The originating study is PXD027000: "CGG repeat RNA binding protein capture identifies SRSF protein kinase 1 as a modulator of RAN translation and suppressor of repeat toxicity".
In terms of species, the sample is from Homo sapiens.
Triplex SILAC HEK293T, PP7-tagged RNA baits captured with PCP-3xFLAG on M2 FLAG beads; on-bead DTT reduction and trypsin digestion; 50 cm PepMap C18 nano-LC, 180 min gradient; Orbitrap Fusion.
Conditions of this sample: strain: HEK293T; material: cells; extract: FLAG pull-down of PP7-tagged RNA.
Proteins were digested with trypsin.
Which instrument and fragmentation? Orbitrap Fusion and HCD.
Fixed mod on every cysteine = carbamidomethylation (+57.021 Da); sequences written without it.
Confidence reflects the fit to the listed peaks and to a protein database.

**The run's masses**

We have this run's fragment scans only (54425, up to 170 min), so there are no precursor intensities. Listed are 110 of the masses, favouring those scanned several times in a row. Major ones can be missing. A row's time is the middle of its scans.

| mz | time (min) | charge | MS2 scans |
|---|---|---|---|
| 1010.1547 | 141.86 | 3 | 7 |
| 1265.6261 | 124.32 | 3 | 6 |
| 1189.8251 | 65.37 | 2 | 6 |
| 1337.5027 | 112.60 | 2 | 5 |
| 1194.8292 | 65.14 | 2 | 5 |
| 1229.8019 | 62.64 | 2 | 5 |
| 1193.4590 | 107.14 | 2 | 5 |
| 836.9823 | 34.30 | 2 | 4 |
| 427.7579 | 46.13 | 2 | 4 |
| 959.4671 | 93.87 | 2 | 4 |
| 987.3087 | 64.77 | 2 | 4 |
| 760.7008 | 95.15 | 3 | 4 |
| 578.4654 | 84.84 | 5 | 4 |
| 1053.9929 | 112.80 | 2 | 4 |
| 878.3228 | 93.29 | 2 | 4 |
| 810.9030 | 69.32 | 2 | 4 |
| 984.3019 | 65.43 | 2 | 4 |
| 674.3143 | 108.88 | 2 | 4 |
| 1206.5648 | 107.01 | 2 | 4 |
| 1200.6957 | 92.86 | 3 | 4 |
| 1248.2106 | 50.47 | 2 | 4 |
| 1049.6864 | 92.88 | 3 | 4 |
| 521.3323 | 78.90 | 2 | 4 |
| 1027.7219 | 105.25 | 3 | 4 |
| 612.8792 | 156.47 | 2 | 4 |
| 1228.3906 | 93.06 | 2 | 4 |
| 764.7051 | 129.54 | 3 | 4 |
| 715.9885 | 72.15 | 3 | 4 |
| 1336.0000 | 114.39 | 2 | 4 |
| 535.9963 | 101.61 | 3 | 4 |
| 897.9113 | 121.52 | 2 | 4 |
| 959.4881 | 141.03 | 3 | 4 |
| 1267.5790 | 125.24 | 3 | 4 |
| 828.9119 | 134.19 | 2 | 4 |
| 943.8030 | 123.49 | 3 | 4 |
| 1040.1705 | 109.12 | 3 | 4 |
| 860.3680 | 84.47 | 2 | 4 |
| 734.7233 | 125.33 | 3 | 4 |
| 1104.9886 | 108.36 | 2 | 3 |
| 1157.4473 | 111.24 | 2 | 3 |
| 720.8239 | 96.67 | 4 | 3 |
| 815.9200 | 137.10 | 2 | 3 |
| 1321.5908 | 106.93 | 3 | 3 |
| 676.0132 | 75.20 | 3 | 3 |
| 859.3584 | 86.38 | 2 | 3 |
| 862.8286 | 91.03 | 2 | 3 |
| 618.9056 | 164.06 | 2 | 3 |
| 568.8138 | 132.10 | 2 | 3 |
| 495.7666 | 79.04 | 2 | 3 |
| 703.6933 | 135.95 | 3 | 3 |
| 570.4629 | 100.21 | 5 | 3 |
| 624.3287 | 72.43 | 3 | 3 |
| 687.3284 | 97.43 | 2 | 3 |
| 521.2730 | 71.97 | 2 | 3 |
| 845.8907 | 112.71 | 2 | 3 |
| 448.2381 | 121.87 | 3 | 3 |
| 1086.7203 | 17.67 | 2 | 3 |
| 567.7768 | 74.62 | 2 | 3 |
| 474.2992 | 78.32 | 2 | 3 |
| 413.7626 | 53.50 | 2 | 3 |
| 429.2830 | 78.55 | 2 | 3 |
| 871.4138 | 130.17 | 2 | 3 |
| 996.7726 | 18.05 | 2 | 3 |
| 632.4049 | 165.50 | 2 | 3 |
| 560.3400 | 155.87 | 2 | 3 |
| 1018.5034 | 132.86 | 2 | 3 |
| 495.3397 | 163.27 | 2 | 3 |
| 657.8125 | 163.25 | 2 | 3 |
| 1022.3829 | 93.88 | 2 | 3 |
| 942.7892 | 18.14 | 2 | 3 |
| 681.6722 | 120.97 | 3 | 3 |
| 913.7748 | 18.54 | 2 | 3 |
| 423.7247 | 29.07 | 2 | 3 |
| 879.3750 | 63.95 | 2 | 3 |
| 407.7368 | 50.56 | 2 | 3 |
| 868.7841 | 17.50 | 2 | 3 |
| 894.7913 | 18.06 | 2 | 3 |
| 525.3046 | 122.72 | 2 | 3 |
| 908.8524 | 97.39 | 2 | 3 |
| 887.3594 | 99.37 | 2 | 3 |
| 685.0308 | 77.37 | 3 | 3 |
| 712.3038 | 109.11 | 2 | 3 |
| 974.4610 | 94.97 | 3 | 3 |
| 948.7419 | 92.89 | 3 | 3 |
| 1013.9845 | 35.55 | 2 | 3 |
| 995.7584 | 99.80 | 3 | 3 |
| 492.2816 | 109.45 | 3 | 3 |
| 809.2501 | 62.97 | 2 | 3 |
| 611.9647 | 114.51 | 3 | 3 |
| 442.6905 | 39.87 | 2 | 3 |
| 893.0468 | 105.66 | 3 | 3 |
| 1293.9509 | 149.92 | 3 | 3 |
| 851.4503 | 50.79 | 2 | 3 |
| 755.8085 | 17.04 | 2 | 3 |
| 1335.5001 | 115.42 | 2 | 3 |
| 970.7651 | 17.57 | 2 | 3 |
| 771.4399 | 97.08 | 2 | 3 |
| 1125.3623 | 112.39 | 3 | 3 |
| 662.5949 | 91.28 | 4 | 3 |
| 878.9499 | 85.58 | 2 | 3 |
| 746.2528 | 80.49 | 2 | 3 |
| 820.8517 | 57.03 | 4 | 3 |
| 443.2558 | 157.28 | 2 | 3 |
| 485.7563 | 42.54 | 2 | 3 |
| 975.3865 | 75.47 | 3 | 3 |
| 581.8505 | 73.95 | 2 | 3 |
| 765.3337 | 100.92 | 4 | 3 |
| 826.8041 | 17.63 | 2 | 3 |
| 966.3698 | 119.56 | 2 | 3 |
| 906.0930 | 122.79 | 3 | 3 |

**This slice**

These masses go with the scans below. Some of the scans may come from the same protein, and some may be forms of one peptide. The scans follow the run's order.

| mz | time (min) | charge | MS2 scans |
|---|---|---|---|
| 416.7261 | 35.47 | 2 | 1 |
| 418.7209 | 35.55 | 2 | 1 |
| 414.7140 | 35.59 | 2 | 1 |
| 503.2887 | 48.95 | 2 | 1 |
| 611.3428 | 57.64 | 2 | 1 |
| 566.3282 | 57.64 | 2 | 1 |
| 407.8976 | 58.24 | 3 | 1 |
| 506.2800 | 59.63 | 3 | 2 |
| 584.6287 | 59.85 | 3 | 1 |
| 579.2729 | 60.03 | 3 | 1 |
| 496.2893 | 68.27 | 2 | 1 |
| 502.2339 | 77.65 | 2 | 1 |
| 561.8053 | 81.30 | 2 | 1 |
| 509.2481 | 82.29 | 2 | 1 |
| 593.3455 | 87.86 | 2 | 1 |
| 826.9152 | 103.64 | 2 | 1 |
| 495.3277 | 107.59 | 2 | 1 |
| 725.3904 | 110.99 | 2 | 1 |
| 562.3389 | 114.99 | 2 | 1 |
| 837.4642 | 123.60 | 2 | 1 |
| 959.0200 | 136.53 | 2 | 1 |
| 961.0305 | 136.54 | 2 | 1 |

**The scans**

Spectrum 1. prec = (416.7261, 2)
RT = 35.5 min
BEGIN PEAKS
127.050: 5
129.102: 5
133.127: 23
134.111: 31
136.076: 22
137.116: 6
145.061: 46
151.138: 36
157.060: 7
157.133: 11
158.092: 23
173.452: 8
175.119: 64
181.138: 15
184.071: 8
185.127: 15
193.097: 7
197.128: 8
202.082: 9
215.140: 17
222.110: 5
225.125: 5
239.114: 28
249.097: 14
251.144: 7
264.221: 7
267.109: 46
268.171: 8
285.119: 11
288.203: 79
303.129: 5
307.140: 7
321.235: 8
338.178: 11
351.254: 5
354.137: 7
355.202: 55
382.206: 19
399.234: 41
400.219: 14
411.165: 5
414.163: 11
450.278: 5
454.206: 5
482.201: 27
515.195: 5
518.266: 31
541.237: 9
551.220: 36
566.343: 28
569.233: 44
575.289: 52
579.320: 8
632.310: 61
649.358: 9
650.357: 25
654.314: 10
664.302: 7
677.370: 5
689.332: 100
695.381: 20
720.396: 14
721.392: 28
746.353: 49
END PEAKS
Top hit: HESGASIK(+4)
ID confidence: confident, 99%
Labelled peaks:
- 151.138: y1
- 264.221: y2
- 351.254: y3
- 566.343: y6
- 695.381: y7
- 267.109: b2
- 354.137: b3
- 411.165: b4
- 482.201: b5
- 569.233: b6
- 285.119: b6^2
- 133.127: y1-18
- 134.111: y1-17
- 677.370: y7-18
- 249.097: b2-18
- 551.220: b6-18
- 664.302: b7-18
- 239.114: a2
- 454.206: a5
- 541.237: a6
- 303.129: int(SGAS)

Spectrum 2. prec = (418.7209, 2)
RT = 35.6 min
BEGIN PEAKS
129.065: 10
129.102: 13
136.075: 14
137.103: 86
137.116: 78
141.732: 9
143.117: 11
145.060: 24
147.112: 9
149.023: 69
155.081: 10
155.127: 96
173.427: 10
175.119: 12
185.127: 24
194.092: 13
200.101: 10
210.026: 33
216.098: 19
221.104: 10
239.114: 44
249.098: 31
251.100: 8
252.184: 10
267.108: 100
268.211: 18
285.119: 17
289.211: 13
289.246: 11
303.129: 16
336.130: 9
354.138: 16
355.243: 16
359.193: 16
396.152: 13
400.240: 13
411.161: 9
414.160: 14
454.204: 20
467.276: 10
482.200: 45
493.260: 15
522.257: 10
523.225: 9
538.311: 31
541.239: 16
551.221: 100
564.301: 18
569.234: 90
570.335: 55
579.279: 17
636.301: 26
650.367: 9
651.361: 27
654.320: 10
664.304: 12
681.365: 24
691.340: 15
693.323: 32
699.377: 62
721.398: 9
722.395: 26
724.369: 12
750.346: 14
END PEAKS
Relative to scan 1, the neutral mass is about 3.99 Da heavier. Recurring here: scan 1's b2, b3, b4, b5, b6 and b6^2. Moved by the same mass: scan 1's y1 to 155.127, y2 to 268.211, y3 to 355.243, y6 to 570.335, y7 to 699.377.
Top hit: HESGASIK(+8)
ID confidence: confident, 99%
Labelled peaks:
- 155.127: y1
- 268.211: y2
- 355.243: y3
- 570.335: y6
- 699.377: y7
- 267.108: b2
- 354.138: b3
- 411.161: b4
- 482.200: b5
- 569.234: b6
- 285.119: b6^2
- 137.116: y1-18
- 681.365: y7-18
- 249.098: b2-18
- 336.130: b3-18
- 551.221: b6-18
- 664.304: b7-18
- 239.114: a2
- 454.204: a5
- 541.239: a6
- 129.065: int(GA)
- 145.060: int(SG)
- 216.098: int(SGA)
- 303.129: int(SGAS)

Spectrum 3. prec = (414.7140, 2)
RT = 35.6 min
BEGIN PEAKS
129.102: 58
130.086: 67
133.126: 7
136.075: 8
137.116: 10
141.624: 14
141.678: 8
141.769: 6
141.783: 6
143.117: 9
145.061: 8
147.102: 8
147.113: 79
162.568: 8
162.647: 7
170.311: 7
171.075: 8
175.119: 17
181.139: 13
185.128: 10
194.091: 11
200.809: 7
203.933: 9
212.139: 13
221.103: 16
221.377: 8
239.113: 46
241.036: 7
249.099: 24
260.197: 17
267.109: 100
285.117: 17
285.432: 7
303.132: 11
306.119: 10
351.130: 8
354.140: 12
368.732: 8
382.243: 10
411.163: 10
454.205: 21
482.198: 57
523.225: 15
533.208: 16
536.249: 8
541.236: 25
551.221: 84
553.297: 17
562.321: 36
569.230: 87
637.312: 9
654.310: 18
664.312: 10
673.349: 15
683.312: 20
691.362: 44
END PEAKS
Relative to scan 1, the neutral mass is about 4.02 Da lighter. Recurring here: scan 1's b2, b3, b4, b5, b6 and b6^2. Shifted by that mass: that scan's y1 to 147.113, y2 to 260.197, y6 to 562.321, y7 to 691.362.
Top hit: HESGASIK
ID confidence: confident, 99%
Labelled peaks:
- 147.113: y1
- 260.197: y2
- 562.321: y6
- 691.362: y7
- 267.109: b2
- 354.140: b3
- 411.163: b4
- 482.198: b5
- 569.230: b6
- 285.117: b6^2
- 129.102: y1-18
- 130.086: y1-17
- 673.349: y7-18
- 249.099: b2-18
- 551.221: b6-18
- 239.113: a2
- 454.205: a5
- 541.236: a6
- 145.061: int(SG)
- 303.132: int(SGAS)

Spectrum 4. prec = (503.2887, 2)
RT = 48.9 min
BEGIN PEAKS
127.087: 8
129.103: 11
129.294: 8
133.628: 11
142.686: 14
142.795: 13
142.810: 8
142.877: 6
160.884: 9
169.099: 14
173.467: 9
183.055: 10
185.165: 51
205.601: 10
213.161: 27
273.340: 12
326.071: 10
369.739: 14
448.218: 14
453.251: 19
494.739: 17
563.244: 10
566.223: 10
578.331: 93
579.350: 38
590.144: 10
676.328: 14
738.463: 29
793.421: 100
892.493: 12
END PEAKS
Top hit: IVSQPQPAR(+10)
ID confidence: tentative, 50%
Labelled peaks:
- 578.331: y5
- 793.421: y7
- 892.493: y8
- 213.161: b2
- 185.165: a2
- 169.099: int(PA)

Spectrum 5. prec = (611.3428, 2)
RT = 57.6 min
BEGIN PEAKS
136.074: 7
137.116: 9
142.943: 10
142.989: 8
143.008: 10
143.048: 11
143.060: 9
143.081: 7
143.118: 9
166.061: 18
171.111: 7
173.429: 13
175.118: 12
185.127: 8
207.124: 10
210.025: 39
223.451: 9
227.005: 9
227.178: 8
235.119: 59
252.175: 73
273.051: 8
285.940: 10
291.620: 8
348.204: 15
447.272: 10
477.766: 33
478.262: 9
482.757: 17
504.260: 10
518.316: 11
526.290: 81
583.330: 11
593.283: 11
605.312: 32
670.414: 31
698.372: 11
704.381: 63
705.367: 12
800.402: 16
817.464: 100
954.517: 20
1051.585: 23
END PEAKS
Top hit: GIPHLVTHDAR(+6)
ID confidence: confident, 99%
Labelled peaks:
- 252.175: y2
- 504.260: y4
- 605.312: y5
- 704.381: y6
- 817.464: y7
- 954.517: y8
- 477.766: y8^2
- 1051.585: y9
- 526.290: y9^2
- 171.111: b2
- 518.316: b5
- 143.118: a2
- 207.124: int(PH-28)
- 235.119: int(PH)
- 348.204: int(IPH)
- 447.272: int(PHLV)

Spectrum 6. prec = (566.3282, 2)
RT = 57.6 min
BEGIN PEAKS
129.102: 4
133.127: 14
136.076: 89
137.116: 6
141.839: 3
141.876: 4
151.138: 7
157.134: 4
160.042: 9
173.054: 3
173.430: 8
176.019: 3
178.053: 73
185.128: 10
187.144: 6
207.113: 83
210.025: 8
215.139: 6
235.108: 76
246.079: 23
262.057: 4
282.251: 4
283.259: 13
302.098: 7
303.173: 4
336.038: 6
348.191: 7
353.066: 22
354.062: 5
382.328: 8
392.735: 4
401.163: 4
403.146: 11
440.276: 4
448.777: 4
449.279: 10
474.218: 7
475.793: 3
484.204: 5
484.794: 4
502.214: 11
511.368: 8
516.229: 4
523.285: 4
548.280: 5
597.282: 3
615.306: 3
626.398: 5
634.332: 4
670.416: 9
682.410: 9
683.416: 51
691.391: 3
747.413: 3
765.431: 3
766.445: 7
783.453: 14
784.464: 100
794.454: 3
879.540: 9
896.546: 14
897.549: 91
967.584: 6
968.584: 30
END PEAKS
Top hit: YALTGDEVK(+4)K(+4)
ID confidence: confident, 99%
Labelled peaks:
- 151.138: y1
- 283.259: y2
- 382.328: y3
- 511.368: y4
- 626.398: y5
- 683.416: y6
- 784.464: y7
- 392.735: y7^2
- 897.549: y8
- 449.279: y8^2
- 968.584: y9
- 484.794: y9^2
- 235.108: b2
- 348.191: b3
- 133.127: y1-18
- 766.445: y7-18
- 879.540: y8-18
- 440.276: y8-18^2
- 475.793: y9-18^2
- 207.113: a2
- 157.134: int(AL-28)
- 173.054: int(GD)
- 185.128: int(AL)
- 187.144: int(LT-28)
- 215.139: int(LT)
- 302.098: int(GDE)
- 401.163: int(GDEV)
- 403.146: int(TGDE)
- 136.076: imm. Y

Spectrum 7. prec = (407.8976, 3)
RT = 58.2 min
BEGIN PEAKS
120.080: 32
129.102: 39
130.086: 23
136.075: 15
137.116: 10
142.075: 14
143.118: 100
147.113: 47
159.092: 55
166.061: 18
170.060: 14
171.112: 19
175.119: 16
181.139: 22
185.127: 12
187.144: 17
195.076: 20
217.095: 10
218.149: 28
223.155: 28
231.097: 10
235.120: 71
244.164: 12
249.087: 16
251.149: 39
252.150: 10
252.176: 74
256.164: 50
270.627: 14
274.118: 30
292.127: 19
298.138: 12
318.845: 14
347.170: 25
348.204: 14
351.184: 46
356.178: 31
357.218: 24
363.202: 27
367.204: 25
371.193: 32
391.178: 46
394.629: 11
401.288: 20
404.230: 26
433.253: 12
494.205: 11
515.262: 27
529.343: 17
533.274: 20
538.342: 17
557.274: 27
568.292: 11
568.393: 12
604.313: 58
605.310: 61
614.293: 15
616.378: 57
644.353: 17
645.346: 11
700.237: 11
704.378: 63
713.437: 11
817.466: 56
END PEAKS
Same neutral mass as scan 5, at another charge. Recurring here: that scan's b2, y2, y5, y6 and y7.
Top hit: GIPHLVTHDAR(+6)
ID confidence: confident, 99%
Labelled peaks:
- 181.139: y1
- 252.176: y2
- 367.204: y3
- 605.310: y5
- 704.378: y6
- 817.466: y7
- 318.845: y8^3
- 171.112: b2
- 143.118: a2
- 348.204: int(IPH)

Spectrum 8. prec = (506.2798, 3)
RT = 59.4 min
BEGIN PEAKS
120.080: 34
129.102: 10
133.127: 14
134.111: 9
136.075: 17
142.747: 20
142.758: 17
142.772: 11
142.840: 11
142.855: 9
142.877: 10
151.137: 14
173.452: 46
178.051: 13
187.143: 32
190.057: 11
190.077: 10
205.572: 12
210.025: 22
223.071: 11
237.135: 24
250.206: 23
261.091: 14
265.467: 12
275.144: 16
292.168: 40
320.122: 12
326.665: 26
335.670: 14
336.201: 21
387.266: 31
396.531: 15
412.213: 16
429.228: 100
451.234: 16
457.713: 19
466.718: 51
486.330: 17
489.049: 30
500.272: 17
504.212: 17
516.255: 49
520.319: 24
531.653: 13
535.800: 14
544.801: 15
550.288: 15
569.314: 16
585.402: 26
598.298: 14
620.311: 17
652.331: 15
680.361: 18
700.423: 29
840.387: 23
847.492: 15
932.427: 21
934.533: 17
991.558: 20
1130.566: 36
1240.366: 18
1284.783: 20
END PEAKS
Top hit: ER(+6)HPGSFDVVHVK(+4)
ID confidence: confident, 99%
Labelled peaks:
- 151.137: y1
- 250.206: y2
- 387.266: y3
- 486.330: y4
- 585.402: y5
- 700.423: y6
- 847.492: y7
- 934.533: y8
- 991.558: y9
- 544.801: y10^2
- 292.168: b2
- 429.228: b3
- 335.670: b6^2
- 932.427: b8
- 466.718: b8^2
- 516.255: b9^2
- 1130.566: b10
- 133.127: y1-18
- 134.111: y1-17
- 535.800: y10-18^2
- 275.144: b2-17
- 652.331: b6-18
- 326.665: b6-18^2
- 457.713: b8-18^2
- 500.272: p-18^3
- 237.135: int(VH)
- 336.201: int(VVH)
- 120.080: imm. F

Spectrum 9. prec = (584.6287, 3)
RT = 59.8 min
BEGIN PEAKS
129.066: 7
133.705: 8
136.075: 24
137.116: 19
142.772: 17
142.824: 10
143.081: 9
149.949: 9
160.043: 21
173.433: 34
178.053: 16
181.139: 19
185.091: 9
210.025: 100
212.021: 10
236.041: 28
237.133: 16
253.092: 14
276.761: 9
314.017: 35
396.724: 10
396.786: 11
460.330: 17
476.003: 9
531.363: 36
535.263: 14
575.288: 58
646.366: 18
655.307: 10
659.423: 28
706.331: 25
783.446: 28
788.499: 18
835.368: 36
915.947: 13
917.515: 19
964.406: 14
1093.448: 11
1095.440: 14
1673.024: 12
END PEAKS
Top hit: R(+6)PAEDMEEEQAFK(+4)R(+6)
ID confidence: confident, 99%
Labelled peaks:
- 181.139: y1
- 460.330: y3
- 531.363: y4
- 659.423: y5
- 917.515: y7
- 575.288: b5
- 706.331: b6
- 835.368: b7
- 964.406: b8
- 1093.448: b9

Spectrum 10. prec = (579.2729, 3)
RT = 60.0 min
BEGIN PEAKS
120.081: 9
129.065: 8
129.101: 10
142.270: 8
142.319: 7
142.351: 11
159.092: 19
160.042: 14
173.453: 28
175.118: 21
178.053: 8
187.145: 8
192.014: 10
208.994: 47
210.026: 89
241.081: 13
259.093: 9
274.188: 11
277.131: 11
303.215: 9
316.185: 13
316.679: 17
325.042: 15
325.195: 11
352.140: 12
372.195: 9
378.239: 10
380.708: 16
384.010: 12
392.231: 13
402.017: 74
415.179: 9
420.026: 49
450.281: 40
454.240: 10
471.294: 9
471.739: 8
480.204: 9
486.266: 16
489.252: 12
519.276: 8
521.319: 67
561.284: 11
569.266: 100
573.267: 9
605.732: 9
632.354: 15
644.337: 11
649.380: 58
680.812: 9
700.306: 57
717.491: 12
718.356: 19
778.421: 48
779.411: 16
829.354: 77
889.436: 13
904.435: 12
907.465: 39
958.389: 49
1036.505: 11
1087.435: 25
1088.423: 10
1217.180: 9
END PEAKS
Top hit: RPAEDMEEEQAFKR
ID confidence: confident, 99%
Labelled peaks:
- 175.118: y1
- 303.215: y2
- 450.281: y3
- 521.319: y4
- 649.380: y5
- 778.421: y6
- 907.465: y7
- 1036.505: y8
- 325.195: b3
- 454.240: b4
- 569.266: b5
- 700.306: b6
- 829.354: b7
- 415.179: b7^2
- 958.389: b8
- 1087.435: b9
- 632.354: y5-17
- 316.679: y5-17^2
- 380.708: y6-18^2
- 573.267: p-18^3
- 241.081: int(EE-18)
- 259.093: int(EE)
- 120.081: imm. F

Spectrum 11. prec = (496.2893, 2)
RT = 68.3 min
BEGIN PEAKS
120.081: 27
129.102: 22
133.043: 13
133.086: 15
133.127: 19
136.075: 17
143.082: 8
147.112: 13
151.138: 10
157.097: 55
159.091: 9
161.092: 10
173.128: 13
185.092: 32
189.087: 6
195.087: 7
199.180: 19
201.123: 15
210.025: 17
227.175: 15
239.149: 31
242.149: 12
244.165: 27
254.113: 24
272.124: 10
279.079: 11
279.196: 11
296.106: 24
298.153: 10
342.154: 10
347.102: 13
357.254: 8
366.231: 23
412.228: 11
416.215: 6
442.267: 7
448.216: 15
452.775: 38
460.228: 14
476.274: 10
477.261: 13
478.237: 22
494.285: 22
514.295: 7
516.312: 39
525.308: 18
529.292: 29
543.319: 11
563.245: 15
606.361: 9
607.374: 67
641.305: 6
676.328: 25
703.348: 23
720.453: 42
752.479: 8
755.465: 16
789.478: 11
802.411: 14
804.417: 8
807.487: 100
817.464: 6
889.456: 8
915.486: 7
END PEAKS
Top hit: SPSLLQSGAK(+4)
ID confidence: confident, 99%
Labelled peaks:
- 151.138: y1
- 279.196: y3
- 366.231: y4
- 494.285: y5
- 607.374: y6
- 720.453: y7
- 807.487: y8
- 452.775: y9^2
- 185.092: b2
- 272.124: b3
- 133.127: y1-18
- 476.274: y5-18
- 477.261: y5-17
- 789.478: y8-18
- 254.113: b3-18
- 157.097: a2
- 442.267: int(SLLQ)

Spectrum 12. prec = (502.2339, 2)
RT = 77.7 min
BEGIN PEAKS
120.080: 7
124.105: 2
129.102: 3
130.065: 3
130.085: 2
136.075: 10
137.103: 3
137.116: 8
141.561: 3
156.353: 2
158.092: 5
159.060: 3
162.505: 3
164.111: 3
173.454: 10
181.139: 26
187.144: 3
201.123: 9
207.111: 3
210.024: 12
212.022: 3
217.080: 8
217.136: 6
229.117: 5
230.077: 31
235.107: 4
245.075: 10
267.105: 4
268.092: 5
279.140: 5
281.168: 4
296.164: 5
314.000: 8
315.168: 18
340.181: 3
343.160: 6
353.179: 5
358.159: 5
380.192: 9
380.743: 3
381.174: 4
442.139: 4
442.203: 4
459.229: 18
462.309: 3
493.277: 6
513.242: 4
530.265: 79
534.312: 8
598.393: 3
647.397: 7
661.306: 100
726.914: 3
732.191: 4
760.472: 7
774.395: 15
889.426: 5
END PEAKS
Top hit: GGDLMAYDR(+6)
ID confidence: confident, 99%
Labelled peaks:
- 181.139: y1
- 296.164: y2
- 459.229: y3
- 530.265: y4
- 661.306: y5
- 774.395: y6
- 889.426: y7
- 230.077: b3
- 343.160: b4
- 164.111: y1-17
- 279.140: y2-17
- 442.203: y3-17
- 513.242: y4-17
- 315.168: a4
- 201.123: int(DL-28)
- 207.111: int(AY-28)
- 229.117: int(DL)
- 235.107: int(AY)
- 136.075: imm. Y

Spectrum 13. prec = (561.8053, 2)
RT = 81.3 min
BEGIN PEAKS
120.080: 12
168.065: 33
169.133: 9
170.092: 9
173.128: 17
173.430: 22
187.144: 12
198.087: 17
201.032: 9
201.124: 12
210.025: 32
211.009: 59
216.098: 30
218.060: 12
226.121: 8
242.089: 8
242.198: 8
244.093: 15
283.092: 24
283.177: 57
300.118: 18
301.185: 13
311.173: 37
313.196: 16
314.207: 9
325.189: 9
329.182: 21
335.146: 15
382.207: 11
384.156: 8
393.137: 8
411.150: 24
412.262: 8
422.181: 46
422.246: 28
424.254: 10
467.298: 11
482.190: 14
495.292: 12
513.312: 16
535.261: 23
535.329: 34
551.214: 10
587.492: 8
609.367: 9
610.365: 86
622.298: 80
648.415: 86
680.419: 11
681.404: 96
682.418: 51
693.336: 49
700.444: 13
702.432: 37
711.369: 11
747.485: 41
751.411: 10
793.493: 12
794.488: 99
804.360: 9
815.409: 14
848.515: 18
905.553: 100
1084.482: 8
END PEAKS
Top hit: GCGTVLLSGPR(+6)
ID confidence: confident, 99%
Labelled peaks:
- 422.246: y4
- 535.329: y5
- 648.415: y6
- 747.485: y7
- 905.553: y9
- 218.060: b2

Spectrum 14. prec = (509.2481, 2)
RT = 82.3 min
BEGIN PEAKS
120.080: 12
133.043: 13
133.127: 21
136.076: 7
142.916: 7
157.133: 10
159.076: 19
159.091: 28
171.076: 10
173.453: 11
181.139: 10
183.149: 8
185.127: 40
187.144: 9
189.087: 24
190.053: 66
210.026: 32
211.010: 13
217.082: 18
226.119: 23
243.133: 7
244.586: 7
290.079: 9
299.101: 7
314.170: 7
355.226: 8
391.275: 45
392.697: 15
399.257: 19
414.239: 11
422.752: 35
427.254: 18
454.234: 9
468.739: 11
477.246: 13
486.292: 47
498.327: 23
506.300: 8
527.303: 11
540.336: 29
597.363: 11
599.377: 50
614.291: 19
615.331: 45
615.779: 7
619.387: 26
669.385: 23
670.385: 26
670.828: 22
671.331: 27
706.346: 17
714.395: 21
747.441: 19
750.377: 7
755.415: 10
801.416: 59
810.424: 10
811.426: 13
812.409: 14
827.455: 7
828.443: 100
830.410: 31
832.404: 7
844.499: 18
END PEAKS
Top hit: SEWETLSR(+10)
ID confidence: confident, 98%
Labelled peaks:
- 185.127: y1
- 486.292: y4
- 615.331: y5
- 801.416: y6
- 217.082: b2
- 392.697: y6-17^2
- 189.087: a2
- 159.091: imm. W

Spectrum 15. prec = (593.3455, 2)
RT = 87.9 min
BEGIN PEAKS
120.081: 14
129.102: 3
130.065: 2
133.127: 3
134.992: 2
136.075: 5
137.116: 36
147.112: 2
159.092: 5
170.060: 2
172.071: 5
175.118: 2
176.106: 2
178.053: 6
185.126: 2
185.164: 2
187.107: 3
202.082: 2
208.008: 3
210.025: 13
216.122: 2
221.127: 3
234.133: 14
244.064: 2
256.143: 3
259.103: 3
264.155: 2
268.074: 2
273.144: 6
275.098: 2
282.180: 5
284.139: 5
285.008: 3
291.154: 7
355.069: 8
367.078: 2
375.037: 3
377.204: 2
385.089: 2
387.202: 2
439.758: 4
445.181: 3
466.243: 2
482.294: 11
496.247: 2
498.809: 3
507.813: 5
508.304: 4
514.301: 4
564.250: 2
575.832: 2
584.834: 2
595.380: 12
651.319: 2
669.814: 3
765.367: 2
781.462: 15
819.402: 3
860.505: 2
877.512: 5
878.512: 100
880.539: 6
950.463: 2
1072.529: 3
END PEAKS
Top hit: GNK(+8)PWISLPR(+10)
ID confidence: confident, 99%
Labelled peaks:
- 185.126: y1
- 282.180: y2
- 482.294: y4
- 595.380: y5
- 781.462: y6
- 878.512: y7
- 439.758: y7^2
- 507.813: y8^2
- 172.071: b2
- 860.505: y7-18
- 498.809: y8-18^2
- 291.154: b3-17
- 584.834: p-17^2
- 256.143: int(PW-28)
- 284.139: int(PW)
- 387.202: int(WIS)
- 159.092: imm. W

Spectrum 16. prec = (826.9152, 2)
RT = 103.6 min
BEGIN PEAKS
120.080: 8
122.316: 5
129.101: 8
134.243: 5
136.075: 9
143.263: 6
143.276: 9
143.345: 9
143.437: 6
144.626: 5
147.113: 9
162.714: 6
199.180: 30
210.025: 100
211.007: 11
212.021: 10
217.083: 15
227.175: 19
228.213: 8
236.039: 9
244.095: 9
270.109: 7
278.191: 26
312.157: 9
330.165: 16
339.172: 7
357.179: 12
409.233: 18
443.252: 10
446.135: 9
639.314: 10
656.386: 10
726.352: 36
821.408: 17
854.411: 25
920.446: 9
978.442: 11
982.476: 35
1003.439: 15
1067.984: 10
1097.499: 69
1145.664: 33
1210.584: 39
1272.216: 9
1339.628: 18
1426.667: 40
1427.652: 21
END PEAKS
Top hit: LLSELDQQSTEMPR(+6)
ID confidence: confident, 99%
Labelled peaks:
- 278.191: y2
- 409.233: y3
- 639.314: y5
- 726.352: y6
- 854.411: y7
- 982.476: y8
- 1097.499: y9
- 1210.584: y10
- 1339.628: y11
- 1426.667: y12
- 227.175: b2
- 443.252: b4
- 199.180: a2
- 217.083: int(SE)
- 244.095: int(DQ)
- 312.157: int(LSE-18)
- 330.165: int(LSE)
- 357.179: int(LDQ)

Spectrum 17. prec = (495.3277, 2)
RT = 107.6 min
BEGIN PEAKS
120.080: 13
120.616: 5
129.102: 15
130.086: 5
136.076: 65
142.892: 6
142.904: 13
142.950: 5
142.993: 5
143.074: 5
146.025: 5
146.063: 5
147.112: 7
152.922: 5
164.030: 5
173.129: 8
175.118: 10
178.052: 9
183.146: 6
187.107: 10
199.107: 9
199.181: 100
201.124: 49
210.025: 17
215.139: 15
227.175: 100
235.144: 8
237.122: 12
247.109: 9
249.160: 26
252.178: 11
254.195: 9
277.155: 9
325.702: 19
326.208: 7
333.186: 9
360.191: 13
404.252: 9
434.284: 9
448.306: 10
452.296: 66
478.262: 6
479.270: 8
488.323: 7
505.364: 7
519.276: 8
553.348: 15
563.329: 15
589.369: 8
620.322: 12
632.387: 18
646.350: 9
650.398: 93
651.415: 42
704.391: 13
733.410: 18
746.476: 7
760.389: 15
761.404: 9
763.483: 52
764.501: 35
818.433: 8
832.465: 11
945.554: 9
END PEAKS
Top hit: LLLPTPTVK(+8)
ID confidence: confident, 99%
Labelled peaks:
- 254.195: y2
- 452.296: y4
- 553.348: y5
- 650.398: y6
- 325.702: y6^2
- 763.483: y7
- 227.175: b2
- 434.284: y4-18
- 632.387: y6-18
- 199.181: a2
- 173.129: int(TV-28)
- 199.107: int(PT)
- 201.124: int(TV)

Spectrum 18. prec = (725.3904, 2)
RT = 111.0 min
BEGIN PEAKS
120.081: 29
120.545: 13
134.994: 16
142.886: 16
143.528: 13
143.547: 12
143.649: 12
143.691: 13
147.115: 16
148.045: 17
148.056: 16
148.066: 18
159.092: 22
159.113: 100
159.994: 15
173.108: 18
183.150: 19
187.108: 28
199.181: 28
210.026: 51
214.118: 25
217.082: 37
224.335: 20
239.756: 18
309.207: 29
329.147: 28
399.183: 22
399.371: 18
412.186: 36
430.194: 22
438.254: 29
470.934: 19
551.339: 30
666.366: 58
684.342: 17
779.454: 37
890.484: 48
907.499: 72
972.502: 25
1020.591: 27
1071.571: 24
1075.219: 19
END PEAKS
Top hit: VNDTIQIDLETGK(+4)
ID confidence: confident, 99%
Labelled peaks:
- 309.207: y3
- 438.254: y4
- 551.339: y5
- 666.366: y6
- 779.454: y7
- 907.499: y8
- 1020.591: y9
- 214.118: b2
- 329.147: b3
- 430.194: b4
- 890.484: y8-17
- 412.186: b4-18

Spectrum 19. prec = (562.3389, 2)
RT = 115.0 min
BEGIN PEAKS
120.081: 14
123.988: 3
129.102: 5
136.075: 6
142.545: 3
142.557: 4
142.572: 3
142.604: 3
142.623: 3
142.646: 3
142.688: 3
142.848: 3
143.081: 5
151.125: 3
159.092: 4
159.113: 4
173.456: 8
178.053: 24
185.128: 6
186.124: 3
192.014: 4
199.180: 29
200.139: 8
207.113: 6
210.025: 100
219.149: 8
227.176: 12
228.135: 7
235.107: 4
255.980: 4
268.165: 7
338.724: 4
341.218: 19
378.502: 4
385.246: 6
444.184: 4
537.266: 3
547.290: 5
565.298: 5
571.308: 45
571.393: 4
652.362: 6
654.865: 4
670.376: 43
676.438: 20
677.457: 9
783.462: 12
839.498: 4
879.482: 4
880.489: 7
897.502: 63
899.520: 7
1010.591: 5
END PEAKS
Top hit: LINLVGESLR(+10)
ID confidence: confident, 99%
Labelled peaks:
- 185.128: y1
- 385.246: y3
- 571.308: y5
- 670.376: y6
- 783.462: y7
- 897.502: y8
- 1010.591: y9
- 227.176: b2
- 341.218: b3
- 652.362: y6-18
- 199.180: a2
- 200.139: int(IN-28)
- 228.135: int(IN)

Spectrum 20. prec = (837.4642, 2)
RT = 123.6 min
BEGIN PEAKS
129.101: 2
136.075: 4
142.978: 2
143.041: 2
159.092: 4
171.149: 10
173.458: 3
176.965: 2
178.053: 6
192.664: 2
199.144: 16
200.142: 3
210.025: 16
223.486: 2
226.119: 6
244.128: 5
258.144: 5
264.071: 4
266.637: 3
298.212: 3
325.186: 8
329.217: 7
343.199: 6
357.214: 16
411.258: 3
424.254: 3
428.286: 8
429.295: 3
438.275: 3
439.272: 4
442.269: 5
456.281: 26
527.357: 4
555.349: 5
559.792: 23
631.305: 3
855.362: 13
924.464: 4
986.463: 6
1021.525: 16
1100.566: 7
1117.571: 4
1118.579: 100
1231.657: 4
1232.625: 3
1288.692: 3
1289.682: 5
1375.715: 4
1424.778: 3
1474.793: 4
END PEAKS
Top hit: unidentified

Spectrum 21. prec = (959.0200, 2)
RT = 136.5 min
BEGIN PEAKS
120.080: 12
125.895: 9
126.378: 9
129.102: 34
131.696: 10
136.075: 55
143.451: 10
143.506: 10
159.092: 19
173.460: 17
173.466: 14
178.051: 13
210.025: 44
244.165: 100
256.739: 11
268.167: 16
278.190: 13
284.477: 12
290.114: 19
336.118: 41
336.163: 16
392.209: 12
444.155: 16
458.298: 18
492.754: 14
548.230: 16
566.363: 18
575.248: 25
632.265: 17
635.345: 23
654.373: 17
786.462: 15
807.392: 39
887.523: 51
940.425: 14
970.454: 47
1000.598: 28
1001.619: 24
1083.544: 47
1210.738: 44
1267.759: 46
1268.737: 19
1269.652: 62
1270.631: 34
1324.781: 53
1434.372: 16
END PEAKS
Top hit: GSYGDLGGPIITTQVTIPK
ID confidence: fairly confident, 90%
Labelled peaks:
- 244.165: y2
- 458.298: y4
- 786.462: y7
- 887.523: y8
- 1000.598: y9
- 1210.738: y11
- 1267.759: y12
- 1324.781: y13
- 129.102: y1-18
- 654.373: y13-17^2
- 290.114: b3-18
- 575.248: b6-18
- 632.265: b7-18
- 268.167: int(GPI)
- 336.118: int(YGD)
- 136.075: imm. Y

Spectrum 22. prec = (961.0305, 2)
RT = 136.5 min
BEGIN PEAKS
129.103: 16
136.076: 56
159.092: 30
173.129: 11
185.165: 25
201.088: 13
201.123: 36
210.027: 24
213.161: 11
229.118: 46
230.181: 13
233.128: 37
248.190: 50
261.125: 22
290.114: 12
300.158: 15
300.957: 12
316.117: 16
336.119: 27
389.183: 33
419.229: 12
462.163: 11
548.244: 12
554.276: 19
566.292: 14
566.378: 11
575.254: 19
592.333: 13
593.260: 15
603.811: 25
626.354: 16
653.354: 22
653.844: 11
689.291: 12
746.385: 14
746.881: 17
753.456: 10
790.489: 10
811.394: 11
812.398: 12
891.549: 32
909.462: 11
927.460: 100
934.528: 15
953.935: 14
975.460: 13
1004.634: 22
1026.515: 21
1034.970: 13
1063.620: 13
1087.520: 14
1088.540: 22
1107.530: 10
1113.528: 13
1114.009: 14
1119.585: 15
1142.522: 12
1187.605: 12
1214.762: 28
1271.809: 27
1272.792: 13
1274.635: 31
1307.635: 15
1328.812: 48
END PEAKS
Against scan 21, this peptide measures about 4.02 Da heavier. Moved by the same mass: scan 21's y2 to 248.190, y7 to 790.489, y8 to 891.549, y9 to 1004.634, y11 to 1214.762.
Top hit: GSYGDLGGPIITTQVTIPK(+4)
ID confidence: fairly confident, 90%
Labelled peaks:
- 248.190: y2
- 790.489: y7
- 891.549: y8
- 1004.634: y9
- 1214.762: y11
- 1271.809: y12
- 1328.812: y13
- 593.260: b6
- 230.181: y2-18
- 290.114: b3-18
- 462.163: b5-18
- 575.254: b6-18
- 689.291: b8-18
- 336.119: int(YGD)
- 136.076: imm. Y

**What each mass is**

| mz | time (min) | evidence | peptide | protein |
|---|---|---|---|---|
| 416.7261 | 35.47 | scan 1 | HESGASIK(+4) | HNRNPK |
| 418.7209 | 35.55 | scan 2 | HESGASIK(+8) | HNRNPK |
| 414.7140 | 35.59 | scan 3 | HESGASIK | HNRNPK |
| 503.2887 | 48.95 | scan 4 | IVSQPQPAR(+10) (uncertain) | CCAR1, if the peptide is right |
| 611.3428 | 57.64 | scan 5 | GIPHLVTHDAR(+6) | RPS4X (or a close relative) |
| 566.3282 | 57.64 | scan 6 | YALTGDEVK(+4)K(+4) | RPS4X (or a close relative) |
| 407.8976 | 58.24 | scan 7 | GIPHLVTHDAR(+6) | RPS4X (or a close relative) |
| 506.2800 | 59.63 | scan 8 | ER(+6)HPGSFDVVHVK(+4) | RPS4X (or a close relative) |
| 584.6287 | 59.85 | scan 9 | R(+6)PAEDMEEEQAFK(+4)R(+6) | HNRNPK |
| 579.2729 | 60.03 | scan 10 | RPAEDMEEEQAFKR | HNRNPK |
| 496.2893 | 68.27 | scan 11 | SPSLLQSGAK(+4) | MYBBP1A |
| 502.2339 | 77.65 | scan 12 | GGDLMAYDR(+6) | HNRNPK |
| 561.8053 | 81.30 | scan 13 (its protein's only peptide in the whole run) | GCGTVLLSGPR(+6) | RPL18 (rests on one peptide) |
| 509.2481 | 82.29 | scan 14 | SEWETLSR(+10) | CCAR1 |
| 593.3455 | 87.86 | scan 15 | GNK(+8)PWISLPR(+10) | RPS4X (or a close relative) |
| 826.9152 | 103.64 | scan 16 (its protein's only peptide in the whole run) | LLSELDQQSTEMPR(+6) | STAU1 (rests on one peptide) |
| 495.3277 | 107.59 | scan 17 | LLLPTPTVK(+8) | CCAR1 |
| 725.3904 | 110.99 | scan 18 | VNDTIQIDLETGK(+4) | RPS4X |
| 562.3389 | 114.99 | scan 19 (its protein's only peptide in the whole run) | LINLVGESLR(+10) | BAG6 (rests on one peptide) |
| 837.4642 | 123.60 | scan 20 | not assigned | - |
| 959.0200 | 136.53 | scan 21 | GSYGDLGGPIITTQVTIPK | HNRNPK |
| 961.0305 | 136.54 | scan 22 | GSYGDLGGPIITTQVTIPK(+4) | HNRNPK |

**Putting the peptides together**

- Scans 1, 2, 3, 9, 10, 12, 21 and 22: 4 peptides of Heterogeneous nuclear ribonucleoprotein K (HNRNPK, P61978). These scans cover residues 22-35, 317-325, 378-396 and 415-422 of its 463 residues.
- Scans 5, 6, 7, 8, 15 and 18: 5 peptides of Small ribosomal subunit protein eS4, X isoform (RPS4X, P62701). These scans cover residues 54-63, 135-145, 156-168, 199-211 and 231-240 of its 263 residues. 4 of the peptides could also come from a close relative.
- Scans 14 and 17: 2 peptides of Cell division cycle and apoptosis regulator protein 1 (CCAR1, Q8IX12). These scans cover residues 584-591 and 1004-1012 of its 1150 residues. Scan 4 may belong here too.